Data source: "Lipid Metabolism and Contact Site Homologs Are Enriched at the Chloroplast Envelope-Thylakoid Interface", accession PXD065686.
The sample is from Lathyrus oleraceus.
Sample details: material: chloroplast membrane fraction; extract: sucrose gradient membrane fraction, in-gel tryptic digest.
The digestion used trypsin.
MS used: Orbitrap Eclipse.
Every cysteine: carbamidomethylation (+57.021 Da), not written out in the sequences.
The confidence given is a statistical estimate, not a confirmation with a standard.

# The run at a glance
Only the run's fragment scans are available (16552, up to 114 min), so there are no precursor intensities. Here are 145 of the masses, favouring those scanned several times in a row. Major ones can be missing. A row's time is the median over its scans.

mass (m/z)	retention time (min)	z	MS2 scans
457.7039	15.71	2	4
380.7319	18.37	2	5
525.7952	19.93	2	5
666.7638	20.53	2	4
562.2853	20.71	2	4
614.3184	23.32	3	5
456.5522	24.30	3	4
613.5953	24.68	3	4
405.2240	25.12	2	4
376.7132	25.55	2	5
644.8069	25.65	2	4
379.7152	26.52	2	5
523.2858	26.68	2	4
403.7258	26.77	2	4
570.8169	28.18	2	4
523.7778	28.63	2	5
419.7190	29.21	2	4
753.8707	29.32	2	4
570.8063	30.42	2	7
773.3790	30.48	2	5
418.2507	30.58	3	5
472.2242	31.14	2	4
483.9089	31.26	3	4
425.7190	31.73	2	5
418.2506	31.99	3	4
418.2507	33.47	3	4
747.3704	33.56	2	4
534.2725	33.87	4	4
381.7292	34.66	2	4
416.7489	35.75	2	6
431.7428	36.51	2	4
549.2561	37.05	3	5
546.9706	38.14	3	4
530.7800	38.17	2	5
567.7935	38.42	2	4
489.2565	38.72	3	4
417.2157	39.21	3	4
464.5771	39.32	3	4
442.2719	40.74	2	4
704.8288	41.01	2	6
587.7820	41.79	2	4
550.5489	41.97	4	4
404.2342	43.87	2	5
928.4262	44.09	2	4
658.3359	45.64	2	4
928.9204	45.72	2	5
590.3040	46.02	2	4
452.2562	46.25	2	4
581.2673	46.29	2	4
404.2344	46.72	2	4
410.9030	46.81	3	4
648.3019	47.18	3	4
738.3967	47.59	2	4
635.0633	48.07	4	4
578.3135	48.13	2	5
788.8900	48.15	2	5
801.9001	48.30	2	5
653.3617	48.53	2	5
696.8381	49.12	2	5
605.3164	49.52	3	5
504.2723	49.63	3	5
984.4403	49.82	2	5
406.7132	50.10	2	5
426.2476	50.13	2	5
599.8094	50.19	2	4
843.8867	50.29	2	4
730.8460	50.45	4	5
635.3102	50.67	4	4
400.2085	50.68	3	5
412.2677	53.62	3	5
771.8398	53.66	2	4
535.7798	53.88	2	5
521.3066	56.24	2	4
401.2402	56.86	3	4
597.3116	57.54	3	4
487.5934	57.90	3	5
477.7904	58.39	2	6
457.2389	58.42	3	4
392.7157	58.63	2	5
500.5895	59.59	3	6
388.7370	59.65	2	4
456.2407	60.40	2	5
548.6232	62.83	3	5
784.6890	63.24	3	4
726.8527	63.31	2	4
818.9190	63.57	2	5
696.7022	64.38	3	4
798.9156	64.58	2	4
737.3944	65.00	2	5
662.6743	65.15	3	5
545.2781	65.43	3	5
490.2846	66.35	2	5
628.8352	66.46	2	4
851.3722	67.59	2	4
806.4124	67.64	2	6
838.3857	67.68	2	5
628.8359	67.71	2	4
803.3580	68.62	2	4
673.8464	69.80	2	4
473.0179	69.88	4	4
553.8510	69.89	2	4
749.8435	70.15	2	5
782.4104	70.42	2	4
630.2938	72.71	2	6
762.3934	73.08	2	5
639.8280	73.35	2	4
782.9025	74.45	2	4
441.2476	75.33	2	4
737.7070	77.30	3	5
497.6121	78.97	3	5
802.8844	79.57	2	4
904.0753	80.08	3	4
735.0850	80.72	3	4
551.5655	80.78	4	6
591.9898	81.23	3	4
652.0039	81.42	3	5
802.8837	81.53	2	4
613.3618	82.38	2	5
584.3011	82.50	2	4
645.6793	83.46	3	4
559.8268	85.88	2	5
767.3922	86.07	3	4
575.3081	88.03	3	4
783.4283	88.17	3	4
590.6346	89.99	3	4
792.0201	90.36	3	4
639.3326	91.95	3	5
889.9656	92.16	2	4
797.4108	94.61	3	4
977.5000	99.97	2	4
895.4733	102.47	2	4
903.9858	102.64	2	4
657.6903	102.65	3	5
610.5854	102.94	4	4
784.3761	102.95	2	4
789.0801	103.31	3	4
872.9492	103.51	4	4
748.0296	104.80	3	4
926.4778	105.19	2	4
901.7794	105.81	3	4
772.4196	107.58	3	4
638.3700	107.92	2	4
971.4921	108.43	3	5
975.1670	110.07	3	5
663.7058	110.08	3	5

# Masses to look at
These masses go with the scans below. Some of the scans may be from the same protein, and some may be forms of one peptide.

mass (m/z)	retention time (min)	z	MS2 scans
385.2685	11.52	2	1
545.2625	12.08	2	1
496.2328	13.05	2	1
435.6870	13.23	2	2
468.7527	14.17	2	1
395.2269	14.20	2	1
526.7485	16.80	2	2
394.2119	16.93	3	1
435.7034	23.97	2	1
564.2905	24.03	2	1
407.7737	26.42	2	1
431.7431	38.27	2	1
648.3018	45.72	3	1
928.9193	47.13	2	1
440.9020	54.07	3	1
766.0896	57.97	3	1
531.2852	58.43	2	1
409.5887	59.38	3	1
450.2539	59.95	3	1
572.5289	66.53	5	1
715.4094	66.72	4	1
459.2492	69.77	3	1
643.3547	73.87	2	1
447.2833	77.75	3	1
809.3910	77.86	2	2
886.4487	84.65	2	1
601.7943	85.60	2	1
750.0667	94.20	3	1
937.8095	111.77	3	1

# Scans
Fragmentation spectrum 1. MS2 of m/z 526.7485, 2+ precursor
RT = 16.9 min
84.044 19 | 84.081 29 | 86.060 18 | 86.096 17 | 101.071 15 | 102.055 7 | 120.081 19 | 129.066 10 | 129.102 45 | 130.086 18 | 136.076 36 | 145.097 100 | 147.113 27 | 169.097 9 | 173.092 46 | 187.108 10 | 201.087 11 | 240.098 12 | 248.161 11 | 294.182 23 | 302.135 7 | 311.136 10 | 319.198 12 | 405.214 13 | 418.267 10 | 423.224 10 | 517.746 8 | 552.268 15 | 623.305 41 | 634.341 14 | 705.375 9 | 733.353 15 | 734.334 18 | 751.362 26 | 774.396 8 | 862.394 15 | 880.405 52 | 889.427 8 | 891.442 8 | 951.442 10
Putative peptide: TAEQAEEFK, probability 99%
Matched peaks:
m/z 145.097: a2
m/z 880.405: y7
m/z 173.092: b2
m/z 129.102: y1-H2O
m/z 623.305: y5
m/z 84.081: imm(K-NH3)
m/z 147.113: y1
m/z 751.362: y6
m/z 294.182: y2
m/z 120.081: imm(F)
m/z 84.044: imm(E-H2O)
m/z 130.086: y1-NH3
m/z 734.334: y6-NH3
m/z 552.268: y4
m/z 733.353: y6-H2O
m/z 862.394: y7-H2O
m/z 101.071: imm(Q)
m/z 405.214: y3-H2O
m/z 201.087: internal AE
m/z 951.442: y8
m/z 423.224: y3
m/z 517.746: precursor-H2O^2
m/z 302.135: b3
m/z 102.055: imm(E)

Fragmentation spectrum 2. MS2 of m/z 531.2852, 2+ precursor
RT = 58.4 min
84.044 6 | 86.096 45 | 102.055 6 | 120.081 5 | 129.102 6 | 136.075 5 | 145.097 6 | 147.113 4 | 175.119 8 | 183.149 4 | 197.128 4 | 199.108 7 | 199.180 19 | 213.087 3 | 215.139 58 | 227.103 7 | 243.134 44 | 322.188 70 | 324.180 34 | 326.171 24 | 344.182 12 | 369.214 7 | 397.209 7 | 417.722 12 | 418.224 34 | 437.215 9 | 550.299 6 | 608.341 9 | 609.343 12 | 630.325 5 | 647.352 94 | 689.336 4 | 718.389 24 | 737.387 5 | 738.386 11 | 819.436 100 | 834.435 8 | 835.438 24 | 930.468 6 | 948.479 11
Putative peptide: LETAPIDFR, probability 99%
Matched peaks:
m/z 819.436: y7
m/z 647.352: y5
m/z 322.188: y2
m/z 215.139: a2
m/z 86.096: imm(L/I)
m/z 243.134: b2
m/z 324.180: y5^2
m/z 718.389: y6
m/z 326.171: b3-H2O
m/z 344.182: b3
m/z 948.479: y8
m/z 437.215: y3
m/z 175.119: y1
m/z 397.209: b4-H2O
m/z 550.299: y4
m/z 84.044: imm(E-H2O)
m/z 930.468: y8-H2O
m/z 102.055: imm(E)
m/z 630.325: y5-NH3
m/z 120.081: imm(F)

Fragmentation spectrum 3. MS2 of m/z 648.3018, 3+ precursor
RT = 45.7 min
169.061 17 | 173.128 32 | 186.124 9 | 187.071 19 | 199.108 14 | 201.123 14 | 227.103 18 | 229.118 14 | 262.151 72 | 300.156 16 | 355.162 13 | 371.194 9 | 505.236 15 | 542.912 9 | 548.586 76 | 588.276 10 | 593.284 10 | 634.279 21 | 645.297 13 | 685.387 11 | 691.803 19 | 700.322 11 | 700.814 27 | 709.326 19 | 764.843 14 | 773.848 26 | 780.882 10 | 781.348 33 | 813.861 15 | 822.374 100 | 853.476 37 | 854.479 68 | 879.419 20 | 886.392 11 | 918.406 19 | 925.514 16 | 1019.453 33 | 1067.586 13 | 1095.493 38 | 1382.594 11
Putative peptide: Q[Deamidated]GLPEQNGVTHFEAGDSR, probability 98%
Matched peaks:
m/z 822.374: y15^2
m/z 548.586: y15^3
m/z 262.151: y2
m/z 781.348: y7
m/z 1019.453: y9
m/z 173.128: internal VT-CO
m/z 700.814: y13-NH3^2
m/z 773.848: y14^2
m/z 634.279: y6
m/z 709.326: y13^2
m/z 918.406: y8
m/z 187.071: b2
m/z 227.103: internal PE
m/z 169.061: b2-H2O
m/z 300.156: b3
m/z 505.236: y5
m/z 813.861: y15-NH3^2
m/z 201.123: internal VT
m/z 199.108: internal PE-CO
m/z 764.843: y14-H2O^2
m/z 645.297: y12^2
m/z 355.162: internal PEQ
m/z 700.322: y13-H2O^2
m/z 588.276: y11^2

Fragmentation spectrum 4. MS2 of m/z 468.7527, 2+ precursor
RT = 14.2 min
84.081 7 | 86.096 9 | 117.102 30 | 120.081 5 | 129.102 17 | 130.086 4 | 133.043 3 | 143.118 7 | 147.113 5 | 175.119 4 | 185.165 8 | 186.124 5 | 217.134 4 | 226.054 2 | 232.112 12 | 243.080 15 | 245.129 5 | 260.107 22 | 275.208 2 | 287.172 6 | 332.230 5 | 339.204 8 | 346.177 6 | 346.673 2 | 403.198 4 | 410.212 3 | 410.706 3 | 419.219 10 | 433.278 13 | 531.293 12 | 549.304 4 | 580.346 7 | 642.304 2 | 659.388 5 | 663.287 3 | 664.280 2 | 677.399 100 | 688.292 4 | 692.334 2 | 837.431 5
Putative peptide: VCPFTGKK, probability 99%
Matched peaks:
m/z 677.399: y6
m/z 260.107: b2
m/z 129.102: y1-H2O
m/z 433.278: y4
m/z 531.293: internal PFTGK
m/z 232.112: a2
m/z 419.219: y7^2
m/z 339.204: y6^2
m/z 580.346: y5
m/z 84.081: imm(K-NH3)
m/z 287.172: internal TGK
m/z 346.177: internal PFT
m/z 332.230: y3
m/z 659.388: y6-H2O
m/z 147.113: y1
m/z 186.124: internal GK
m/z 120.081: imm(F)
m/z 837.431: y7
m/z 245.129: internal PF
m/z 217.134: internal PF-CO
m/z 130.086: y1-NH3
m/z 403.198: internal PFTG
m/z 133.043: imm(C(cam))
m/z 410.706: y7-NH3^2
m/z 410.212: y7-H2O^2
m/z 275.208: y2

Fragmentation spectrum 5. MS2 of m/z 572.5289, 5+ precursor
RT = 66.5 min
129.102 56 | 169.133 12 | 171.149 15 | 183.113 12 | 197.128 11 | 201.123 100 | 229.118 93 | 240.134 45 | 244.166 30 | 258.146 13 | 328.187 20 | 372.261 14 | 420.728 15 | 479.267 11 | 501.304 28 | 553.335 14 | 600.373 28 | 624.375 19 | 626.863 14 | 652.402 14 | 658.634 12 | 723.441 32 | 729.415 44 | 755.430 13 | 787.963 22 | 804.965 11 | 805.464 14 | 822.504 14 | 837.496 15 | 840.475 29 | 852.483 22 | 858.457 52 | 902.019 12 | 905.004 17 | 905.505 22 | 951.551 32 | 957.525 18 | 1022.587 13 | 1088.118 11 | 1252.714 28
Putative peptide: VEVVEKPVAVEAVEKPVVVEEVEKPK, probability 99%
Matched peaks:
m/z 201.123: a2
m/z 229.118: b2
m/z 129.102: y1-H2O
m/z 858.457: y7
m/z 240.134: internal EK-H2O
m/z 729.415: y6
m/z 951.551: b9
m/z 244.166: y2
m/z 501.304: y4
m/z 600.373: y5
m/z 1252.714: y11
m/z 905.505: y16^2 iso1
m/z 852.483: b16^2
m/z 328.187: b3
m/z 957.525: y8
m/z 905.004: y16^2
m/z 420.728: y7-H2O^2
m/z 805.464: y14^2 iso1
m/z 626.863: y11^2
m/z 372.261: y3
m/z 755.430: y13^2
m/z 258.146: internal EK
m/z 169.133: internal PV-CO
m/z 902.019: b17^2
m/z 1088.118: y20^2
m/z 804.965: y14^2
m/z 479.267: y8^2
m/z 197.128: internal PV

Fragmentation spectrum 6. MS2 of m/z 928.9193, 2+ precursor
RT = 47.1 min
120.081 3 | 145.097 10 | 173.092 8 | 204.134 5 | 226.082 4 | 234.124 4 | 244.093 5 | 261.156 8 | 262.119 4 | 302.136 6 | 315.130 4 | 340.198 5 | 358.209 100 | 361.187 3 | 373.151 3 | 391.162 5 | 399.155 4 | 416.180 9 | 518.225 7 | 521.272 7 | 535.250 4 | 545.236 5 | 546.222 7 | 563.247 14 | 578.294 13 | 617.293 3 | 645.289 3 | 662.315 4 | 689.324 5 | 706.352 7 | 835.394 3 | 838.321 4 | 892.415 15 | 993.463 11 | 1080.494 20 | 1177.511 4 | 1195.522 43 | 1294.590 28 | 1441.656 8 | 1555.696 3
Putative peptide: TAENFVN[Deamidated]STGEQGYPGGK, probability 99%
Matched peaks:
m/z 358.209: y4
m/z 1195.522: y12
m/z 1294.590: y13
m/z 1080.494: y11
m/z 892.415: y9
m/z 563.247: b5
m/z 578.294: y6
m/z 993.463: y10
m/z 145.097: a2
m/z 416.180: b4
m/z 1441.656: y14
m/z 173.092: b2
m/z 261.156: y3
m/z 706.352: y7
m/z 546.222: b5-NH3
m/z 521.272: y5
m/z 302.136: b3
m/z 244.093: internal EN
m/z 340.198: y4-H2O
m/z 689.324: y7-NH3
m/z 204.134: y2
m/z 545.236: b5-H2O
m/z 391.162: internal ENF
m/z 234.124: internal NF-CO
m/z 262.119: internal NF
m/z 226.082: internal EN-H2O
m/z 535.250: a5
m/z 315.130: internal AEN
m/z 399.155: b4-NH3
m/z 1177.511: y12-H2O
m/z 662.315: b6
m/z 835.394: y8
m/z 1555.696: y15
m/z 120.081: imm(F)
m/z 373.151: internal ENF-H2O
m/z 645.289: b6-NH3
m/z 361.187: internal NFV

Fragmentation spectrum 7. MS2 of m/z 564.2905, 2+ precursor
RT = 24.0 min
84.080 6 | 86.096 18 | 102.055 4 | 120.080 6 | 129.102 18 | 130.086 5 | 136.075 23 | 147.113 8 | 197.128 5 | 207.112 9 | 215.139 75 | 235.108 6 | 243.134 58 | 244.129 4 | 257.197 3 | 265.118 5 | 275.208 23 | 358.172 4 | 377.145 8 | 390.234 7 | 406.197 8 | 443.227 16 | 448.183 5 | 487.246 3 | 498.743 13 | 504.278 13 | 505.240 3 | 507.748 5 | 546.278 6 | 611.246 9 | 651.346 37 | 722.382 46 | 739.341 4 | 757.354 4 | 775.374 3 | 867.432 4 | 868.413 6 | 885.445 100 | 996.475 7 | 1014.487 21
Putative peptide: LEYAFNDKK, probability 99%
Matched peaks:
m/z 885.445: y7
m/z 215.139: a2
m/z 243.134: b2
m/z 722.382: y6
m/z 651.346: y5
m/z 136.075: imm(Y)
m/z 275.208: y2
m/z 1014.487: y8
m/z 129.102: y1-H2O
m/z 86.096: imm(L/I)
m/z 443.227: y7^2
m/z 498.743: y8-H2O^2
m/z 504.278: y4
m/z 207.112: internal YA-CO
m/z 406.197: b3
m/z 147.113: y1
m/z 377.145: internal FND
m/z 390.234: y3
m/z 996.475: y8-H2O
m/z 235.108: internal YA
m/z 84.080: imm(K-NH3)
m/z 868.413: y7-NH3
m/z 120.080: imm(F)
m/z 507.748: y8^2
m/z 130.086: y1-NH3
m/z 448.183: internal AFND
m/z 867.432: y7-H2O
m/z 244.129: y4-NH3^2
m/z 358.172: internal NDK
m/z 102.055: imm(E)
m/z 257.197: y2-H2O
m/z 505.240: internal FNDK
m/z 487.246: y4-NH3

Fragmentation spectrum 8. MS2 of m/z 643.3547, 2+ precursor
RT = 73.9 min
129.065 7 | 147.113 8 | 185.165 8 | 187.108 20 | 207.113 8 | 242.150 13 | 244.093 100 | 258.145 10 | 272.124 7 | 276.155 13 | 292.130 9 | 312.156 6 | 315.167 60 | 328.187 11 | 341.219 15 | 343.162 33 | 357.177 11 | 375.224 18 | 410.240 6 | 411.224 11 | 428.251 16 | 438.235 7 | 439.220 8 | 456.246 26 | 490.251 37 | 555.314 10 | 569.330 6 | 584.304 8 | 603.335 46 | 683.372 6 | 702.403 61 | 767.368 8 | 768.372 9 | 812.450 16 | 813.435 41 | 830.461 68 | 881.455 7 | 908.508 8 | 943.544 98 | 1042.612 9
Putative peptide: AGDVLQVIDVEK, probability 99%
Matched peaks:
m/z 244.093: b3
m/z 943.544: y8
m/z 830.461: y7
m/z 702.403: y6
m/z 315.167: a4
m/z 603.335: y5
m/z 813.435: y7-NH3
m/z 490.251: y4
m/z 343.162: b4
m/z 456.246: b5
m/z 375.224: y3
m/z 428.251: a5
m/z 812.450: y7-H2O
m/z 341.219: internal VLQ
m/z 276.155: y2
m/z 242.150: internal LQ
m/z 328.187: internal DVL
m/z 258.145: y2-H2O
m/z 1042.612: y9
m/z 147.113: y1
m/z 584.304: b6
m/z 129.065: b2
m/z 438.235: b5-H2O
m/z 272.124: internal GDV
m/z 683.372: b7

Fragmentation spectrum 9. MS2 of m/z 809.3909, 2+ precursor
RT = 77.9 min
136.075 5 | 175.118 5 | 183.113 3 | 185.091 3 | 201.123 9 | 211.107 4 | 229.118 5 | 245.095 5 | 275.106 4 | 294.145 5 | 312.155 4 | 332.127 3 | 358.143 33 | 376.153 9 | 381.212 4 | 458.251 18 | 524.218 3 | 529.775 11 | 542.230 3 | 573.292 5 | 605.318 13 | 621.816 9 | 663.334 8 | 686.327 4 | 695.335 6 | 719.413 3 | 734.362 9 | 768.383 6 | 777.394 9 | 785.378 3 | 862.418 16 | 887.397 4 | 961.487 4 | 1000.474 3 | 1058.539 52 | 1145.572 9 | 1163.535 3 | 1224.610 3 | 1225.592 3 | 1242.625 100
Putative peptide: EVM[Oxidation]PSPVQEFPWR, probability 99%
Matched peaks:
m/z 1242.625: y10
m/z 1058.539: y8
m/z 358.143: b3-H2O
m/z 458.251: y3
m/z 862.418: y6
m/z 605.318: y4
m/z 529.775: y8^2
m/z 376.153: b3
m/z 777.394: precursor-CH4SO^2
m/z 1145.572: y9
m/z 734.362: y5
m/z 201.123: a2
m/z 621.816: y10^2
m/z 663.334: y11-CH4SO^2
m/z 695.335: y11^2
m/z 229.118: b2
m/z 245.095: internal M[Oxidation]P
m/z 175.118: y1
m/z 573.292: y9^2
m/z 961.487: y7
m/z 686.327: y11-H2O^2
m/z 312.155: b3-CH4SO
m/z 381.212: internal PSPV
m/z 211.107: b2-H2O
m/z 332.127: internal M[Oxidation]PS
m/z 1224.610: y10-H2O
m/z 1225.592: y10-NH3
m/z 542.230: b5-H2O
m/z 185.091: internal PS

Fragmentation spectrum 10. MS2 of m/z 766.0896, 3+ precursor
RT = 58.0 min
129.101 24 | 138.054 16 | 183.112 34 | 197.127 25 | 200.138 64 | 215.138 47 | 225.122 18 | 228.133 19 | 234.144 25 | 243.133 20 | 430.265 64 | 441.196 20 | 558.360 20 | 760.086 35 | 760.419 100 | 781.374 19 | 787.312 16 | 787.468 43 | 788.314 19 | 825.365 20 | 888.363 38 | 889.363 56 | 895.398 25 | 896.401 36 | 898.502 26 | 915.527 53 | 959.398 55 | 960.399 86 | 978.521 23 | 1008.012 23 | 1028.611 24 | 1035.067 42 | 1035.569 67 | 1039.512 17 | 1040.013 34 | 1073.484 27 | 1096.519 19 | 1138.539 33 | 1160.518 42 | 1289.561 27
Putative peptide: QVLDDNLKNDLIQTQKPVSK, probability 90%
Matched peaks:
m/z 760.419: precursor-NH3^3
m/z 1035.569: y18^2 iso1
m/z 200.138: a2
m/z 430.265: y4
m/z 915.527: y8
m/z 787.468: y7
m/z 1035.067: y18^2
m/z 760.086: precursor-H2O^3
m/z 1138.539: b10-NH3
m/z 898.502: y8-NH3
m/z 234.144: y2
m/z 197.127: internal PV
m/z 1028.611: y9
m/z 129.101: y1-H2O
m/z 978.521: y17^2
m/z 558.360: y5
m/z 781.374: b7-NH3
m/z 228.133: b2

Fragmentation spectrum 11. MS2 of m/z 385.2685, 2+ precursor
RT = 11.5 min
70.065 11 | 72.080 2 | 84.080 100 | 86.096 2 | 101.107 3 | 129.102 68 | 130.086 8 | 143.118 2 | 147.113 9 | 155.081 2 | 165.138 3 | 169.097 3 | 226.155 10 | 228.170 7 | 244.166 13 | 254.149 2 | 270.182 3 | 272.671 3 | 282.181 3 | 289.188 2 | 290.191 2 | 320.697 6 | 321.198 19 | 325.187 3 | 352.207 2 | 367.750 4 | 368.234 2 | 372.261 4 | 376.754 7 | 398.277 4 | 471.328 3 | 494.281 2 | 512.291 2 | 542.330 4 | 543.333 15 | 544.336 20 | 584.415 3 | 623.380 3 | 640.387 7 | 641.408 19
Putative peptide: KGLVKPK, probability 99%
Matched peaks:
m/z 84.080: imm(K-NH3)
m/z 129.102: y1-H2O
m/z 244.166: y2
m/z 70.065: imm(P)
m/z 226.155: y2-H2O
m/z 147.113: y1
m/z 130.086: y1-NH3
m/z 376.754: precursor-NH3^2
m/z 398.277: b4
m/z 372.261: y3
m/z 282.181: b3-NH3
m/z 584.415: y5
m/z 471.328: y4
m/z 101.107: a1
m/z 169.097: b2-NH3
m/z 72.080: imm(V)
m/z 86.096: imm(L/I)

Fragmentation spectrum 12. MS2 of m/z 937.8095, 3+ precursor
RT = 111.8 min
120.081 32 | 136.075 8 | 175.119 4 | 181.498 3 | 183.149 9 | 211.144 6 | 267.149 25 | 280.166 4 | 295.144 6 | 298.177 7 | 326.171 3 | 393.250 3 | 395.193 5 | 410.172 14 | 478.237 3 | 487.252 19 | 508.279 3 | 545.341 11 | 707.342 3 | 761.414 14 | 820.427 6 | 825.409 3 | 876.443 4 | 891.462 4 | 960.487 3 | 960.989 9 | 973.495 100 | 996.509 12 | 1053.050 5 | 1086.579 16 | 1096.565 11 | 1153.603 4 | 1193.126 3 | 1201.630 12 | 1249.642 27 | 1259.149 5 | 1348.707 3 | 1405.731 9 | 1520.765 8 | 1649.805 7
Putative peptide: FFDPLSLAGTIEN[Deamidated]GVYIPDTDKLER, probability 99%
Matched peaks:
m/z 973.495: y8
m/z 120.081: imm(F)
m/z 1249.642: y10
m/z 267.149: a2
m/z 487.252: y8^2
m/z 1086.579: y9
m/z 410.172: b3
m/z 761.414: y6
m/z 1201.630: y22^2
m/z 996.509: y18^2
m/z 1096.565: y20^2
m/z 545.341: y4
m/z 960.989: y17^2
m/z 1405.731: y12
m/z 183.149: internal PL-CO
m/z 1520.765: y13
m/z 136.075: imm(Y)
m/z 298.177: internal PLS
m/z 1649.805: y14
m/z 295.144: b2
m/z 820.427: b7
m/z 211.144: internal PL
m/z 1053.050: y19^2
m/z 1259.149: y23^2
m/z 891.462: b8
m/z 175.119: y1
m/z 876.443: y7
m/z 280.166: internal PLS-H2O
m/z 707.342: b6
m/z 1348.707: y11
m/z 326.171: internal DPL
m/z 1193.126: y22-NH3^2
m/z 825.409: y14^2

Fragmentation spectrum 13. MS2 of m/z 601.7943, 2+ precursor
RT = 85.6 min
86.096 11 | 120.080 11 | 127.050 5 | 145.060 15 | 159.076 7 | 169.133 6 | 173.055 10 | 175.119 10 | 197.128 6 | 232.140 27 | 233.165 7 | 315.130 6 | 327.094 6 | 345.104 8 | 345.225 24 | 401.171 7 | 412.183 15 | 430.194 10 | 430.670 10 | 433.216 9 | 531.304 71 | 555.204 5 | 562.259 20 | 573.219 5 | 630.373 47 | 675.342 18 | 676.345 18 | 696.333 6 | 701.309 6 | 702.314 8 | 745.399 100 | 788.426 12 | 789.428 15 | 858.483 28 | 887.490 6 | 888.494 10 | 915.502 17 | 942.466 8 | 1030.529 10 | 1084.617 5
Putative peptide: unassigned

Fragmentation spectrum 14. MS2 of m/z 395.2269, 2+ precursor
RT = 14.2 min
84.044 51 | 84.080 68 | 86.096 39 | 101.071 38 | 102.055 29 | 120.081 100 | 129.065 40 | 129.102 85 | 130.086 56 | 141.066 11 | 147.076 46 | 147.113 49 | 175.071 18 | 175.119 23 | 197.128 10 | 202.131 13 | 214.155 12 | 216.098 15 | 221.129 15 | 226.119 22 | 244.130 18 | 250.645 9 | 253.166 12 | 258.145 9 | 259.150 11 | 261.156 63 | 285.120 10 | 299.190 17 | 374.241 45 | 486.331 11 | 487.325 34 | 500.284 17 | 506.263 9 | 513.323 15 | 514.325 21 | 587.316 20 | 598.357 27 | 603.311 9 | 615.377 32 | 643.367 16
Putative peptide: SSQILNK, probability 99%
Matched peaks:
m/z 129.102: y1-H2O
m/z 84.080: imm(K-NH3)
m/z 261.156: y2
m/z 130.086: y1-NH3
m/z 84.044: imm(Q-NH3)
m/z 147.113: y1
m/z 147.076: a2
m/z 374.241: y3
m/z 86.096: imm(L/I)
m/z 101.071: imm(Q)
m/z 487.325: y4
m/z 615.377: y5
m/z 598.357: y5-NH3
m/z 244.130: y2-NH3
m/z 175.071: b2
m/z 285.120: b3-H2O

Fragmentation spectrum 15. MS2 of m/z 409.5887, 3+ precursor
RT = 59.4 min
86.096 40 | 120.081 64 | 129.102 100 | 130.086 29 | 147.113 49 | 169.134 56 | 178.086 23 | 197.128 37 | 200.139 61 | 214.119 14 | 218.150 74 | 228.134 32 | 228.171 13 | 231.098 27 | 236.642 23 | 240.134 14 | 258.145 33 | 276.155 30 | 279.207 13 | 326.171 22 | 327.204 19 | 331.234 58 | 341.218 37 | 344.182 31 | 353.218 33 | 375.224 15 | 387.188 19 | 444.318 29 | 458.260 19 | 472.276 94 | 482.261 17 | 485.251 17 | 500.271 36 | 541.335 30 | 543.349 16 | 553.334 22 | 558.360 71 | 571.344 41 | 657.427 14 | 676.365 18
Putative peptide: IKPVIGFPVEK, probability 99%
Matched peaks:
m/z 129.102: y1-H2O
m/z 472.276: y4
m/z 120.081: imm(F)
m/z 147.113: y1
m/z 86.096: imm(L/I)
m/z 258.145: y2-H2O
m/z 276.155: y2
m/z 130.086: y1-NH3
m/z 236.642: y4^2
m/z 326.171: internal PVE
m/z 676.365: y6
m/z 375.224: y3
Likely interfering peptide: VKTELVNLLAK (3+, m/z 409.93): y2 218.150, b2 228.171, y3 331.234, y4 444.318, b4 458.260, y5 558.360, b5 571.344, y6 657.427

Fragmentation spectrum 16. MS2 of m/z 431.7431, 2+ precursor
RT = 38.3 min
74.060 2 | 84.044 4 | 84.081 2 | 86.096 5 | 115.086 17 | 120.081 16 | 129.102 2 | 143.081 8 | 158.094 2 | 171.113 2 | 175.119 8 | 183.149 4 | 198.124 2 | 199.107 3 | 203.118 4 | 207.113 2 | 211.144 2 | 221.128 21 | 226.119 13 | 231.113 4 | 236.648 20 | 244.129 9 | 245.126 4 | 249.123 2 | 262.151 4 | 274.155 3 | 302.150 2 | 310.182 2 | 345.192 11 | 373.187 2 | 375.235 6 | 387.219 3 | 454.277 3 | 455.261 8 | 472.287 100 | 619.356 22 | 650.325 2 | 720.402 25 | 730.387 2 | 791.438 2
Putative peptide: AATFPLSR, probability 99%
Matched peaks:
m/z 472.287: y4
m/z 720.402: y6
m/z 619.356: y5
m/z 221.128: internal TF-CO
m/z 236.648: y4^2
m/z 115.086: a2
m/z 120.081: imm(F)
m/z 226.119: b3-H2O
m/z 244.129: b3
m/z 143.081: b2
m/z 455.261: y4-NH3
m/z 175.119: y1
m/z 375.235: y3
m/z 86.096: imm(L/I)
m/z 231.113: internal TF-H2O
m/z 183.149: internal PL-CO
m/z 262.151: y2
m/z 245.126: y2-NH3
m/z 454.277: y4-H2O
m/z 387.219: y7-H2O^2
m/z 310.182: y5^2
m/z 249.123: internal TF
m/z 211.144: internal PL
m/z 791.438: y7
m/z 74.060: imm(T)
m/z 373.187: b4-H2O
m/z 158.094: y1-NH3

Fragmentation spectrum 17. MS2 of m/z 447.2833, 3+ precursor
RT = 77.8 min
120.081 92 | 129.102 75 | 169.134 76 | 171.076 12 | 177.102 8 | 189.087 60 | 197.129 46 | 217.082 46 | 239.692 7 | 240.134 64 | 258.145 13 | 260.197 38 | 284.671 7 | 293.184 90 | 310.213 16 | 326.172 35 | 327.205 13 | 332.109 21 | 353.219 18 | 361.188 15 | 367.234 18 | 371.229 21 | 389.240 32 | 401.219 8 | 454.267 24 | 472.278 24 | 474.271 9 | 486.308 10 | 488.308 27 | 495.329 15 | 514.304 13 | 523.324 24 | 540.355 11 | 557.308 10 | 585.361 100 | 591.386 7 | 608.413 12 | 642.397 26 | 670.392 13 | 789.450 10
Against scan 15, the neutral mass is about 113.08 Da heavier. Shifted by that mass, divided by the ion's charge: scan 15's y1 to 260.197 (y2 here), y2 to 389.240 (y3 here), y3 to 488.308 (y4 here), y4 to 585.361 (y5 here), y4^2 to 293.184 (y5^2 here).
Putative peptide: IKPVIGFPVEKL, probability 99%
Matched peaks:
m/z 585.361: y5
m/z 120.081: imm(F)
m/z 293.184: y5^2
m/z 260.197: y2
m/z 326.172: internal PVE
m/z 389.240: y3
m/z 488.308: y4
m/z 454.267: internal PVEK
m/z 371.229: y3-H2O
m/z 367.234: internal PVIG
m/z 310.213: internal PVI
m/z 514.304: internal PVIGF
m/z 608.413: b6
m/z 789.450: y7
m/z 401.219: internal GFPV
m/z 591.386: b6-NH3
m/z 284.671: y5-NH3^2

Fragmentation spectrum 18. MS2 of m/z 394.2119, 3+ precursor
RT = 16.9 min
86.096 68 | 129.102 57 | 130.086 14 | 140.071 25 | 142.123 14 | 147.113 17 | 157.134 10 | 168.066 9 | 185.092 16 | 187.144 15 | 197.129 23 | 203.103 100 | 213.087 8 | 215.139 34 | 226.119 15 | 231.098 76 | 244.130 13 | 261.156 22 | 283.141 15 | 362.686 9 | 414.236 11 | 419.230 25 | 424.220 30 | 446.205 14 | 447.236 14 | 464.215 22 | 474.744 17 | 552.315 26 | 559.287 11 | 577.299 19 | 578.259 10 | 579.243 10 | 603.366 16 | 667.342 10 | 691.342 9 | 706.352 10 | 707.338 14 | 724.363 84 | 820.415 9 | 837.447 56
Putative peptide: ITEIGDKYNK, probability 99%
Matched peaks:
m/z 203.103: internal TE-CO
m/z 724.363: y6
m/z 231.098: internal TE
m/z 86.096: imm(L/I)
m/z 129.102: y1-H2O
m/z 837.447: y7
m/z 215.139: b2
m/z 424.220: y3
m/z 552.315: y4
m/z 419.230: y7^2
m/z 197.129: b2-H2O
m/z 464.215: internal GDKY
m/z 261.156: y2
m/z 474.744: y8-H2O^2
m/z 147.113: y1
m/z 187.144: a2
m/z 130.086: y1-NH3
m/z 707.338: y6-NH3
m/z 244.130: y2-NH3
m/z 414.236: internal IGDK
m/z 706.352: y6-H2O
m/z 667.342: y5
m/z 820.415: y7-NH3
m/z 362.686: y6^2
m/z 213.087: internal TE-H2O

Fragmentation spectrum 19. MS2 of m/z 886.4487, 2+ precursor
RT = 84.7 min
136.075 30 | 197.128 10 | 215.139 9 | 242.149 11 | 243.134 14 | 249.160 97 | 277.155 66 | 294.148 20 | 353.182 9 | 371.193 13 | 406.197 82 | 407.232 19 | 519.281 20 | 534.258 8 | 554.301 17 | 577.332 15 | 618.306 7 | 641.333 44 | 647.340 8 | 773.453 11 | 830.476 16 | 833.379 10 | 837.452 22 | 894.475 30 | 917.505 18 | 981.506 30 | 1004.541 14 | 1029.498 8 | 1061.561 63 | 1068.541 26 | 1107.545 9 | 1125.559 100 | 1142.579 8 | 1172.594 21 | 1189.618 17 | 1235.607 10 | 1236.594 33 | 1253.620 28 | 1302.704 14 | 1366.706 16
Putative peptide: YLELQGSSGPVSFLM[Oxidation]K, probability 99%
Matched peaks:
m/z 1125.559: y11
m/z 249.160: a2
m/z 406.197: b3
m/z 277.155: b2
m/z 1061.561: y11-CH4SO
m/z 641.333: y5
m/z 1236.594: y12-NH3
m/z 894.475: y8
m/z 136.075: imm(Y)
m/z 981.506: y9
m/z 1253.620: y12
m/z 1068.541: y10
m/z 837.452: y7
m/z 294.148: y2
m/z 519.281: b4
m/z 407.232: y3
m/z 917.505: y9-CH4SO
m/z 554.301: y4
m/z 1189.618: y12-CH4SO
m/z 1366.706: y13
m/z 830.476: y8-CH4SO
m/z 577.332: y5-CH4SO
m/z 1004.541: y10-CH4SO
m/z 243.134: internal LE
m/z 1302.704: y13-CH4SO
m/z 371.193: internal ELQ
m/z 242.149: internal LQ
m/z 773.453: y7-CH4SO
m/z 197.128: internal PV
m/z 1235.607: y12-H2O
m/z 353.182: internal ELQ-H2O
m/z 215.139: internal LE-CO
m/z 1107.545: y11-H2O
m/z 647.340: b5
m/z 618.306: y12-H2O^2

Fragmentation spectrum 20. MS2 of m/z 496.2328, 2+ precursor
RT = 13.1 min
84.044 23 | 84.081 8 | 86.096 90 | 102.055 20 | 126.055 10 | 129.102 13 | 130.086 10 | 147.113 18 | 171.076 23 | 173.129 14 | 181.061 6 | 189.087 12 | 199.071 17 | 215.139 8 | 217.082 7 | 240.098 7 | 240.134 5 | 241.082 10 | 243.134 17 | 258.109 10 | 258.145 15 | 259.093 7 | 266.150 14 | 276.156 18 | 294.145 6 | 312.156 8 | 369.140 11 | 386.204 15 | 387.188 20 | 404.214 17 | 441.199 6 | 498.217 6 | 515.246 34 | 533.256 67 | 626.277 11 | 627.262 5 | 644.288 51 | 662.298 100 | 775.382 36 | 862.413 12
Putative peptide: ESLEEQEK, probability 99%
Matched peaks:
m/z 662.298: y5
m/z 86.096: imm(L/I)
m/z 533.256: y4
m/z 644.288: y5-H2O
m/z 775.382: y6
m/z 515.246: y4-H2O
m/z 84.044: imm(E-H2O)
m/z 102.055: a1
m/z 387.188: y3-NH3
m/z 276.156: y2
m/z 147.113: y1
m/z 199.071: b2-H2O
m/z 404.214: y3
m/z 243.134: internal LE
m/z 258.145: y2-H2O
m/z 386.204: y3-H2O
m/z 129.102: y1-H2O
m/z 189.087: a2
m/z 862.413: y7
m/z 258.109: internal EQ
m/z 130.086: y1-NH3
m/z 241.082: internal EE-H2O
m/z 215.139: internal LE-CO
m/z 84.081: imm(K-NH3)
m/z 312.156: b3-H2O
m/z 259.093: internal EE
m/z 240.098: internal EQ-H2O
m/z 217.082: b2
m/z 441.199: b4-H2O

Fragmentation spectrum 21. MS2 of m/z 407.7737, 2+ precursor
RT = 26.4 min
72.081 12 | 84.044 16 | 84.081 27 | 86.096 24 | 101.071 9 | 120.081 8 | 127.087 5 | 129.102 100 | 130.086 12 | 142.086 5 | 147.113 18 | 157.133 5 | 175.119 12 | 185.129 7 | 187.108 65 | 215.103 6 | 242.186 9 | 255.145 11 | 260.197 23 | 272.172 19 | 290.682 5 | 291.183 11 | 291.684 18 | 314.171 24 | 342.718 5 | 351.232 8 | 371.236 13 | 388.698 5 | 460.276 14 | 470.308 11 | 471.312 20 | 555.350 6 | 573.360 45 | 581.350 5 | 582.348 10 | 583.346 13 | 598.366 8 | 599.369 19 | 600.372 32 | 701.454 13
Putative peptide: LKLAEIK, probability 99%
Matched peaks:
m/z 129.102: y1-H2O
m/z 573.360: y5
m/z 84.081: imm(K-NH3)
m/z 86.096: imm(L/I)
m/z 314.171: internal LAE
m/z 260.197: y2
m/z 147.113: y1
m/z 84.044: imm(E-H2O)
m/z 460.276: y4
m/z 701.454: y6
m/z 130.086: y1-NH3
m/z 242.186: b2
m/z 351.232: y6^2
m/z 555.350: b5
m/z 342.718: y6-NH3^2

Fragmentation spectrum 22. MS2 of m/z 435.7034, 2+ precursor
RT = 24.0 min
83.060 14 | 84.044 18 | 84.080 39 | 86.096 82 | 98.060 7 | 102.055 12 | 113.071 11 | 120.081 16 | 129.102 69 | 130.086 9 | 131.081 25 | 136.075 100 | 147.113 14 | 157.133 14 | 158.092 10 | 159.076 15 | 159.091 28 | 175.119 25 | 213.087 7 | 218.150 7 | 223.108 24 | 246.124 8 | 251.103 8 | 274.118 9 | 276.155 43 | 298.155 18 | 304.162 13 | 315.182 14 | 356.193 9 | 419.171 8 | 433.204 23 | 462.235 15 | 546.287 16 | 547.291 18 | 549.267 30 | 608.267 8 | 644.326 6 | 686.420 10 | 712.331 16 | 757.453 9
Putative peptide: ASYSWKE, probability 98%
Matched peaks:
m/z 136.075: imm(Y)
m/z 276.155: y2
m/z 84.080: imm(K-NH3)
m/z 549.267: y4
m/z 159.091: imm(W)
m/z 131.081: a2
m/z 84.044: imm(E-H2O)
m/z 712.331: y5
m/z 159.076: b2
m/z 462.235: y3
m/z 102.055: imm(E)

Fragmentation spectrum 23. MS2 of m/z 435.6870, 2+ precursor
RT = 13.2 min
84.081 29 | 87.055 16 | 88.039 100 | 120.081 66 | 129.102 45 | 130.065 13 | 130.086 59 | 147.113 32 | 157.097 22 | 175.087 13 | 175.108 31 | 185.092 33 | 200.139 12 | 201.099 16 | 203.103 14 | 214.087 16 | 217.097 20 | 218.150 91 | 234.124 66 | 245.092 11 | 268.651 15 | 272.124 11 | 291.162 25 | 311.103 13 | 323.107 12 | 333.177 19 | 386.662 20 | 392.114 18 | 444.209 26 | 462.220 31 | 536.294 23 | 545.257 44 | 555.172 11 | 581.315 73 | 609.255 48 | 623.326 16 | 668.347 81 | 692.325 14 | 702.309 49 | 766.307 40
Putative peptide: NFM[Oxidation]EDAK, probability 99%
Matched peaks:
m/z 88.039: imm(D)
m/z 218.150: y2
m/z 234.124: a2
m/z 120.081: imm(F)
m/z 130.086: y1-NH3
m/z 609.255: y5
m/z 129.102: y1-H2O
m/z 545.257: y5-CH4SO
m/z 147.113: y1
m/z 462.220: y4
m/z 84.081: imm(K-NH3)
m/z 444.209: y4-H2O
m/z 333.177: y3
m/z 392.114: internal M[Oxidation]ED
m/z 87.055: a1
m/z 692.325: y6-CH4SO
m/z 200.139: y2-H2O
m/z 245.092: b2-NH3

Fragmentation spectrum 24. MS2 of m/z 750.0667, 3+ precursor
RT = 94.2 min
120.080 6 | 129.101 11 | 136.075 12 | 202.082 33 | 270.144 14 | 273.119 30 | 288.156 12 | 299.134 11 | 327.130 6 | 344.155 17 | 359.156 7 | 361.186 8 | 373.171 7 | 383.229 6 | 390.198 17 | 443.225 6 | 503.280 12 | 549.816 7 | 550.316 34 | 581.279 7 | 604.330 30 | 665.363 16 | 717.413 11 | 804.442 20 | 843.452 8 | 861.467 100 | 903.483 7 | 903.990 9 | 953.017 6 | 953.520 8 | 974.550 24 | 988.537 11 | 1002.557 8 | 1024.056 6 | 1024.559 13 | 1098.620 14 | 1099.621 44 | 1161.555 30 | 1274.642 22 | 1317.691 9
Putative peptide: SNAAVNFVKDDLIGSLTLNEK, probability 99%
Matched peaks:
m/z 861.467: y8
m/z 202.082: b2
m/z 273.119: b3
m/z 604.330: y5
m/z 1161.555: b11
m/z 974.550: y9
m/z 1274.642: b12
m/z 804.442: y7
m/z 390.198: y3
m/z 344.155: b4
m/z 1024.559: y19^2 iso1
m/z 503.280: y4
m/z 129.101: y1-H2O
m/z 717.413: y6
m/z 988.537: y18^2
m/z 903.990: y16^2 iso1
m/z 1317.691: y12
m/z 953.520: y17^2 iso1
m/z 843.452: y8-H2O
m/z 361.186: internal VNF
m/z 903.483: y16^2
m/z 373.171: y3-NH3
m/z 359.156: internal KDD
m/z 581.279: b11^2
m/z 443.225: b5
m/z 327.130: b4-NH3
m/z 120.080: imm(F)
m/z 1024.056: y19^2
m/z 953.017: y17^2

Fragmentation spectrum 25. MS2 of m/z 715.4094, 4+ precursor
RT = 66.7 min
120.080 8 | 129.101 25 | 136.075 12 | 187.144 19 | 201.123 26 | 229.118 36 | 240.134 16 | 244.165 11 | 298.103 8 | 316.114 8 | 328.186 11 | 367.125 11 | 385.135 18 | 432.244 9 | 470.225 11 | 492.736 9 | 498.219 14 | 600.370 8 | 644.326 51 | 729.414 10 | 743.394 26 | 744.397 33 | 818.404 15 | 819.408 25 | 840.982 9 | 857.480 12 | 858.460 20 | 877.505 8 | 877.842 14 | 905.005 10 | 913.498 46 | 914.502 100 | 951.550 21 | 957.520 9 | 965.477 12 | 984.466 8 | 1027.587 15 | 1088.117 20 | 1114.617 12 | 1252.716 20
Same neutral mass as scan 5, at another charge and at about the same time. Shared peaks include that scan's y2, y5, y6, y7, y8, y11, y16^2 and y20^2.
Putative peptide: VEVVEKPVAVEAVEKPVVVEEVEKPK, probability 90%
Matched peaks:
m/z 229.118: b2
m/z 201.123: a2
m/z 129.101: y1-H2O
m/z 951.550: b9
m/z 1252.716: y11
m/z 1088.117: y20^2
m/z 858.460: y7
m/z 877.842: y24^3 iso1
m/z 244.165: y2
m/z 328.186: b3
m/z 905.005: y16^2
m/z 729.414: y6
m/z 432.244: b8-NH3^2
m/z 957.520: y8
m/z 600.370: y5
m/z 877.505: y24^3

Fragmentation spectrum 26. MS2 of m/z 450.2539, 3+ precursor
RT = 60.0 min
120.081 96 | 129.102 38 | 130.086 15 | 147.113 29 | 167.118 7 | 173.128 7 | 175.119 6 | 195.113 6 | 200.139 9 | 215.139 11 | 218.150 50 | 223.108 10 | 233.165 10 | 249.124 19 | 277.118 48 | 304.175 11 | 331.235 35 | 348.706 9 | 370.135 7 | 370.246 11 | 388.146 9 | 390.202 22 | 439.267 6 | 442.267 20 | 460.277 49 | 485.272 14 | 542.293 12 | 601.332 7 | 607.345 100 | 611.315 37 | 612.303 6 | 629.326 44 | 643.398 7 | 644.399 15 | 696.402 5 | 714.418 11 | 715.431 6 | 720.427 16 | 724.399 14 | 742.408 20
Putative peptide: KLQDGSLFEIAK, probability 99%
Matched peaks:
m/z 607.345: y5
m/z 120.081: imm(F)
m/z 218.150: y2
m/z 460.277: y4
m/z 277.118: internal FE
m/z 629.326: b6
m/z 129.102: y1-H2O
m/z 611.315: b6-H2O
m/z 331.235: y3
m/z 147.113: y1
m/z 390.202: internal LFE
m/z 442.267: y4-H2O
m/z 742.408: b7
m/z 249.124: internal FE-CO
m/z 720.427: y6
m/z 130.086: y1-NH3
m/z 485.272: b4
m/z 724.399: b7-H2O
m/z 542.293: b5
m/z 714.418: a7
m/z 304.175: y5^2
m/z 370.246: b3
m/z 388.146: internal QDGS
m/z 200.139: y2-H2O
m/z 601.332: a6
m/z 612.303: b6-NH3

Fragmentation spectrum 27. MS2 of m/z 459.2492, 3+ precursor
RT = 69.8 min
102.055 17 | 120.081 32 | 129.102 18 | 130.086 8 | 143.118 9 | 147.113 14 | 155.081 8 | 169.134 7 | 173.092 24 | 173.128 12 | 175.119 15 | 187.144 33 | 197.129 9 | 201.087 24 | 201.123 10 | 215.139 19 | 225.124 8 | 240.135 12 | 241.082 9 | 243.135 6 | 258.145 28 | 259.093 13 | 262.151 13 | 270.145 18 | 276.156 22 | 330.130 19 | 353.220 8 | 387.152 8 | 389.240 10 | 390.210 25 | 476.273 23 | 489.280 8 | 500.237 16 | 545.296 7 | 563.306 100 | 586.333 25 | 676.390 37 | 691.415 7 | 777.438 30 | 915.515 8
Putative peptide: AEELGVTLSSIEK, probability 99%
Matched peaks:
m/z 563.306: y5
m/z 676.390: y6
m/z 187.144: internal TL-CO
m/z 777.438: y7
m/z 258.145: y2-H2O
m/z 201.087: b2
m/z 173.092: a2
m/z 476.273: y4
m/z 276.156: y2
m/z 215.139: internal TL
m/z 330.130: b3
m/z 129.102: y1-H2O
m/z 102.055: imm(E)
m/z 500.237: b5
m/z 147.113: y1
m/z 259.093: internal EE
m/z 173.128: internal VT-CO
m/z 389.240: y3
m/z 201.123: internal VT
m/z 197.129: internal TL-H2O
m/z 241.082: internal EE-H2O
m/z 225.124: internal EL-H2O
m/z 130.086: y1-NH3
m/z 915.515: y9-H2O
m/z 545.296: y5-H2O
m/z 243.135: internal EL

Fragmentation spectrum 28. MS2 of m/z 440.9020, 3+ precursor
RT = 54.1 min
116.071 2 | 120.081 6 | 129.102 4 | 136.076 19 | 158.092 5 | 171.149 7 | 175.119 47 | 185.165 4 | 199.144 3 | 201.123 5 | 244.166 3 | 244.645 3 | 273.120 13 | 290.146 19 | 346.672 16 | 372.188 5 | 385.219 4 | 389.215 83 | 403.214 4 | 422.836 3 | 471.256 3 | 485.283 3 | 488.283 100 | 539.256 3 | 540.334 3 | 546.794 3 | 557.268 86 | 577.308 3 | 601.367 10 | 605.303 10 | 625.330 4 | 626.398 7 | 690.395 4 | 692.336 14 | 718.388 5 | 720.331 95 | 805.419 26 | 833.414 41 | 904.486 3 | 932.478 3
Putative peptide: DIRGDYLVVDR, probability 99%
Matched peaks:
m/z 488.283: y4
m/z 720.331: b6
m/z 557.268: b5
m/z 389.215: y3
m/z 175.119: y1
m/z 833.414: b7
m/z 805.419: a7
m/z 136.076: imm(Y)
m/z 290.146: y2
m/z 692.336: a6
m/z 273.120: y2-NH3
m/z 601.367: y5
m/z 171.149: internal VV-CO
m/z 372.188: y3-NH3
m/z 201.123: a2
m/z 158.092: y1-NH3
m/z 385.219: b3
m/z 244.645: y4^2
m/z 932.478: b8
m/z 471.256: y4-NH3
m/z 904.486: a8
m/z 199.144: internal VV
m/z 539.256: b5-H2O
m/z 546.794: y9^2

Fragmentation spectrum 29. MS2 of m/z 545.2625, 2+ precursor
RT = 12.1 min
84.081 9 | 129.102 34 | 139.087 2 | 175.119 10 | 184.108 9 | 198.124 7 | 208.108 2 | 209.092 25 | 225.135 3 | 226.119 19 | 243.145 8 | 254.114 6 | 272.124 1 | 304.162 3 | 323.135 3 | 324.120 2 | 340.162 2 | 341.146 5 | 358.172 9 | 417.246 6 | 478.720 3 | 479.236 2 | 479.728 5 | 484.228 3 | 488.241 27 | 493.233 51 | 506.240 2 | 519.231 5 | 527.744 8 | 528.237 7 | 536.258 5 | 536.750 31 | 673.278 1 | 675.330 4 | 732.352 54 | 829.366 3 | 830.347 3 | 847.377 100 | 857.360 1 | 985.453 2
Putative peptide: NKDGEELER, probability 99%
Matched peaks:
m/z 847.377: y7
m/z 732.352: y6
m/z 536.750: precursor-NH3^2
m/z 488.241: y8^2
m/z 226.119: b2-NH3
m/z 175.119: y1
m/z 84.081: imm(K-NH3)
m/z 358.172: b3
m/z 243.145: b2
m/z 417.246: y3
m/z 341.146: b3-NH3
m/z 536.258: precursor-H2O^2
m/z 479.728: y8-NH3^2
m/z 675.330: y5
m/z 225.135: b2-H2O
m/z 829.366: y7-H2O
m/z 304.162: y2
m/z 830.347: y7-NH3
m/z 340.162: b3-H2O
m/z 479.236: y8-H2O^2
m/z 673.278: b6

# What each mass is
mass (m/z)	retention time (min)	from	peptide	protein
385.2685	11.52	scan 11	KGLVKPK	AB hydrolase-1 domain-containing protein (A0A9D4X8V8)
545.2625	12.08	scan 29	NKDGEELER	Outer envelope protein 80 (A0A9D4X4X6)
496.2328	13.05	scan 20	ESLEEQEK	peptide-methionine (S)-S-oxide reductase (A0A9D4Y6R3)
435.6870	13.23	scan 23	NFM[Oxidation]EDAK	Embryo defective 1273 (A0A9D5A5A8)
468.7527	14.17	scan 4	VCPFTGKK	Large ribosomal subunit protein bL28c (A0A9D4W7A5)
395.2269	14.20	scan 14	SSQILNK	ALBINO3-like protein 1 (A0A9D4WQV0)
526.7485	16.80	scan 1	TAEQAEEFK	NADP-dependent oxidoreductase domain-containing protein (A0A9D4X078)
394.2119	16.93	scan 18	ITEIGDKYNK	NADP-dependent oxidoreductase domain-containing protein (A0A9D4X078)
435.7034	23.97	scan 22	ASYSWKE	Plastid-lipid-associated protein 11 (A0A9D4Y424)
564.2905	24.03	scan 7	LEYAFNDKK	Outer envelope protein 80 (A0A9D4X4X6)
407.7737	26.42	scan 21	LKLAEIK	Chlorophyll a-b binding protein, chloroplastic (A0A9D5BRN9)
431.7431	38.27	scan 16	AATFPLSR	ALBINO3-like protein 1 (A0A9D4WQV0)
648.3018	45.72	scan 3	Q[Deamidated]GLPEQNGVTHFEAGDSR	Photosystem I reaction center subunit V, chloroplastic (A0A9D4WYF2)
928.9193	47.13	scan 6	TAENFVN[Deamidated]STGEQGYPGGK	Chlorophyll a-b binding protein, chloroplastic (A0A9D5BRN9)
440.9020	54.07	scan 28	DIRGDYLVVDR	Plastid-lipid-associated protein 11 (A0A9D4Y424)
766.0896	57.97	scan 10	QVLDDNLKNDLIQTQKPVSK	ALBINO3-like protein 1 (A0A9D4WQV0)
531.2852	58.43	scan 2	LETAPIDFR	Cytochrome c oxidase subunit 6b-1 (A0A9D4YBY6)
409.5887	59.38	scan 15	IKPVIGFPVEK	NADP-dependent oxidoreductase domain-containing protein (A0A9D4X078)
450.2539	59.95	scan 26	KLQDGSLFEIAK	Enoyl-[acyl-carrier-protein] reductase [NADH], chloroplastic (A0A9D4Y040)
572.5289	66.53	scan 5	VEVVEKPVAVEAVEKPVVVEEVEKPK	Cytochrome c oxidase subunit 6b-1 (A0A9D4YBY6)
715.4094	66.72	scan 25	VEVVEKPVAVEAVEKPVVVEEVEKPK	Cytochrome c oxidase subunit 6b-1 (A0A9D4YBY6)
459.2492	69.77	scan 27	AEELGVTLSSIEK	Uncharacterized protein (A0A9D4ZXX7)
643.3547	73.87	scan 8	AGDVLQVIDVEK	Plastid-lipid-associated protein 11 (A0A9D4Y424)
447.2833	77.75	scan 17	IKPVIGFPVEKL	NADP-dependent oxidoreductase domain-containing protein (A0A9D4X078)
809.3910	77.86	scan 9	EVM[Oxidation]PSPVQEFPWR	Embryo defective 1273 (A0A9D5A5A8)
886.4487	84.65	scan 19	YLELQGSSGPVSFLM[Oxidation]K	Retention in endoplasmic reticulum protein 1 (A0A9D5ANF8)
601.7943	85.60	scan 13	not assigned	-
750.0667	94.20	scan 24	SNAAVNFVKDDLIGSLTLNEK	POR1
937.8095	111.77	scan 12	FFDPLSLAGTIEN[Deamidated]GVYIPDTDKLER	Chlorophyll a-b binding protein, chloroplastic (A0A9D5BRN9)

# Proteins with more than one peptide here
- Scans 1, 15, 17 and 18: 4 peptides of NADP-dependent oxidoreductase domain-containing protein (KIW84_055380, A0A9D4X078). These scans cover residues 319-328, 352-360 and 382-393 of its 393 residues.
- Scans 2, 5 and 25: 2 peptides of Cytochrome c oxidase subunit 6b-1 (KIW84_022221, A0A9D4YBY6). These scans cover residues 24-49 and 118-126 of its 189 residues.
- Scans 6, 12 and 21: 3 peptides of Chlorophyll a-b binding protein, chloroplastic (KIW84_015744, A0A9D5BRN9). These scans cover residues 183-232 of its 260 residues.
- Scans 7 and 29: 2 peptides of Outer envelope protein 80 (KIW84_057916, A0A9D4X4X6). These scans cover residues 140-148 and 680-688 of its 700 residues.
- Scans 8, 22 and 28: 3 peptides of Plastid-lipid-associated protein 11 (KIW84_034906, A0A9D4Y424). These scans cover residues 122-133 and 202-219 of its 219 residues.
- Scans 9 and 23: 2 peptides of Embryo defective 1273 (KIW84_060512, A0A9D5A5A8). These scans cover residues 83-95 and 217-223 of its 236 residues.
- Scans 10, 14 and 16: 3 peptides of ALBINO3-like protein 1 (KIW84_052808, A0A9D4WQV0). These scans cover residues 145-152, 303-309 and 356-375 of its 531 residues.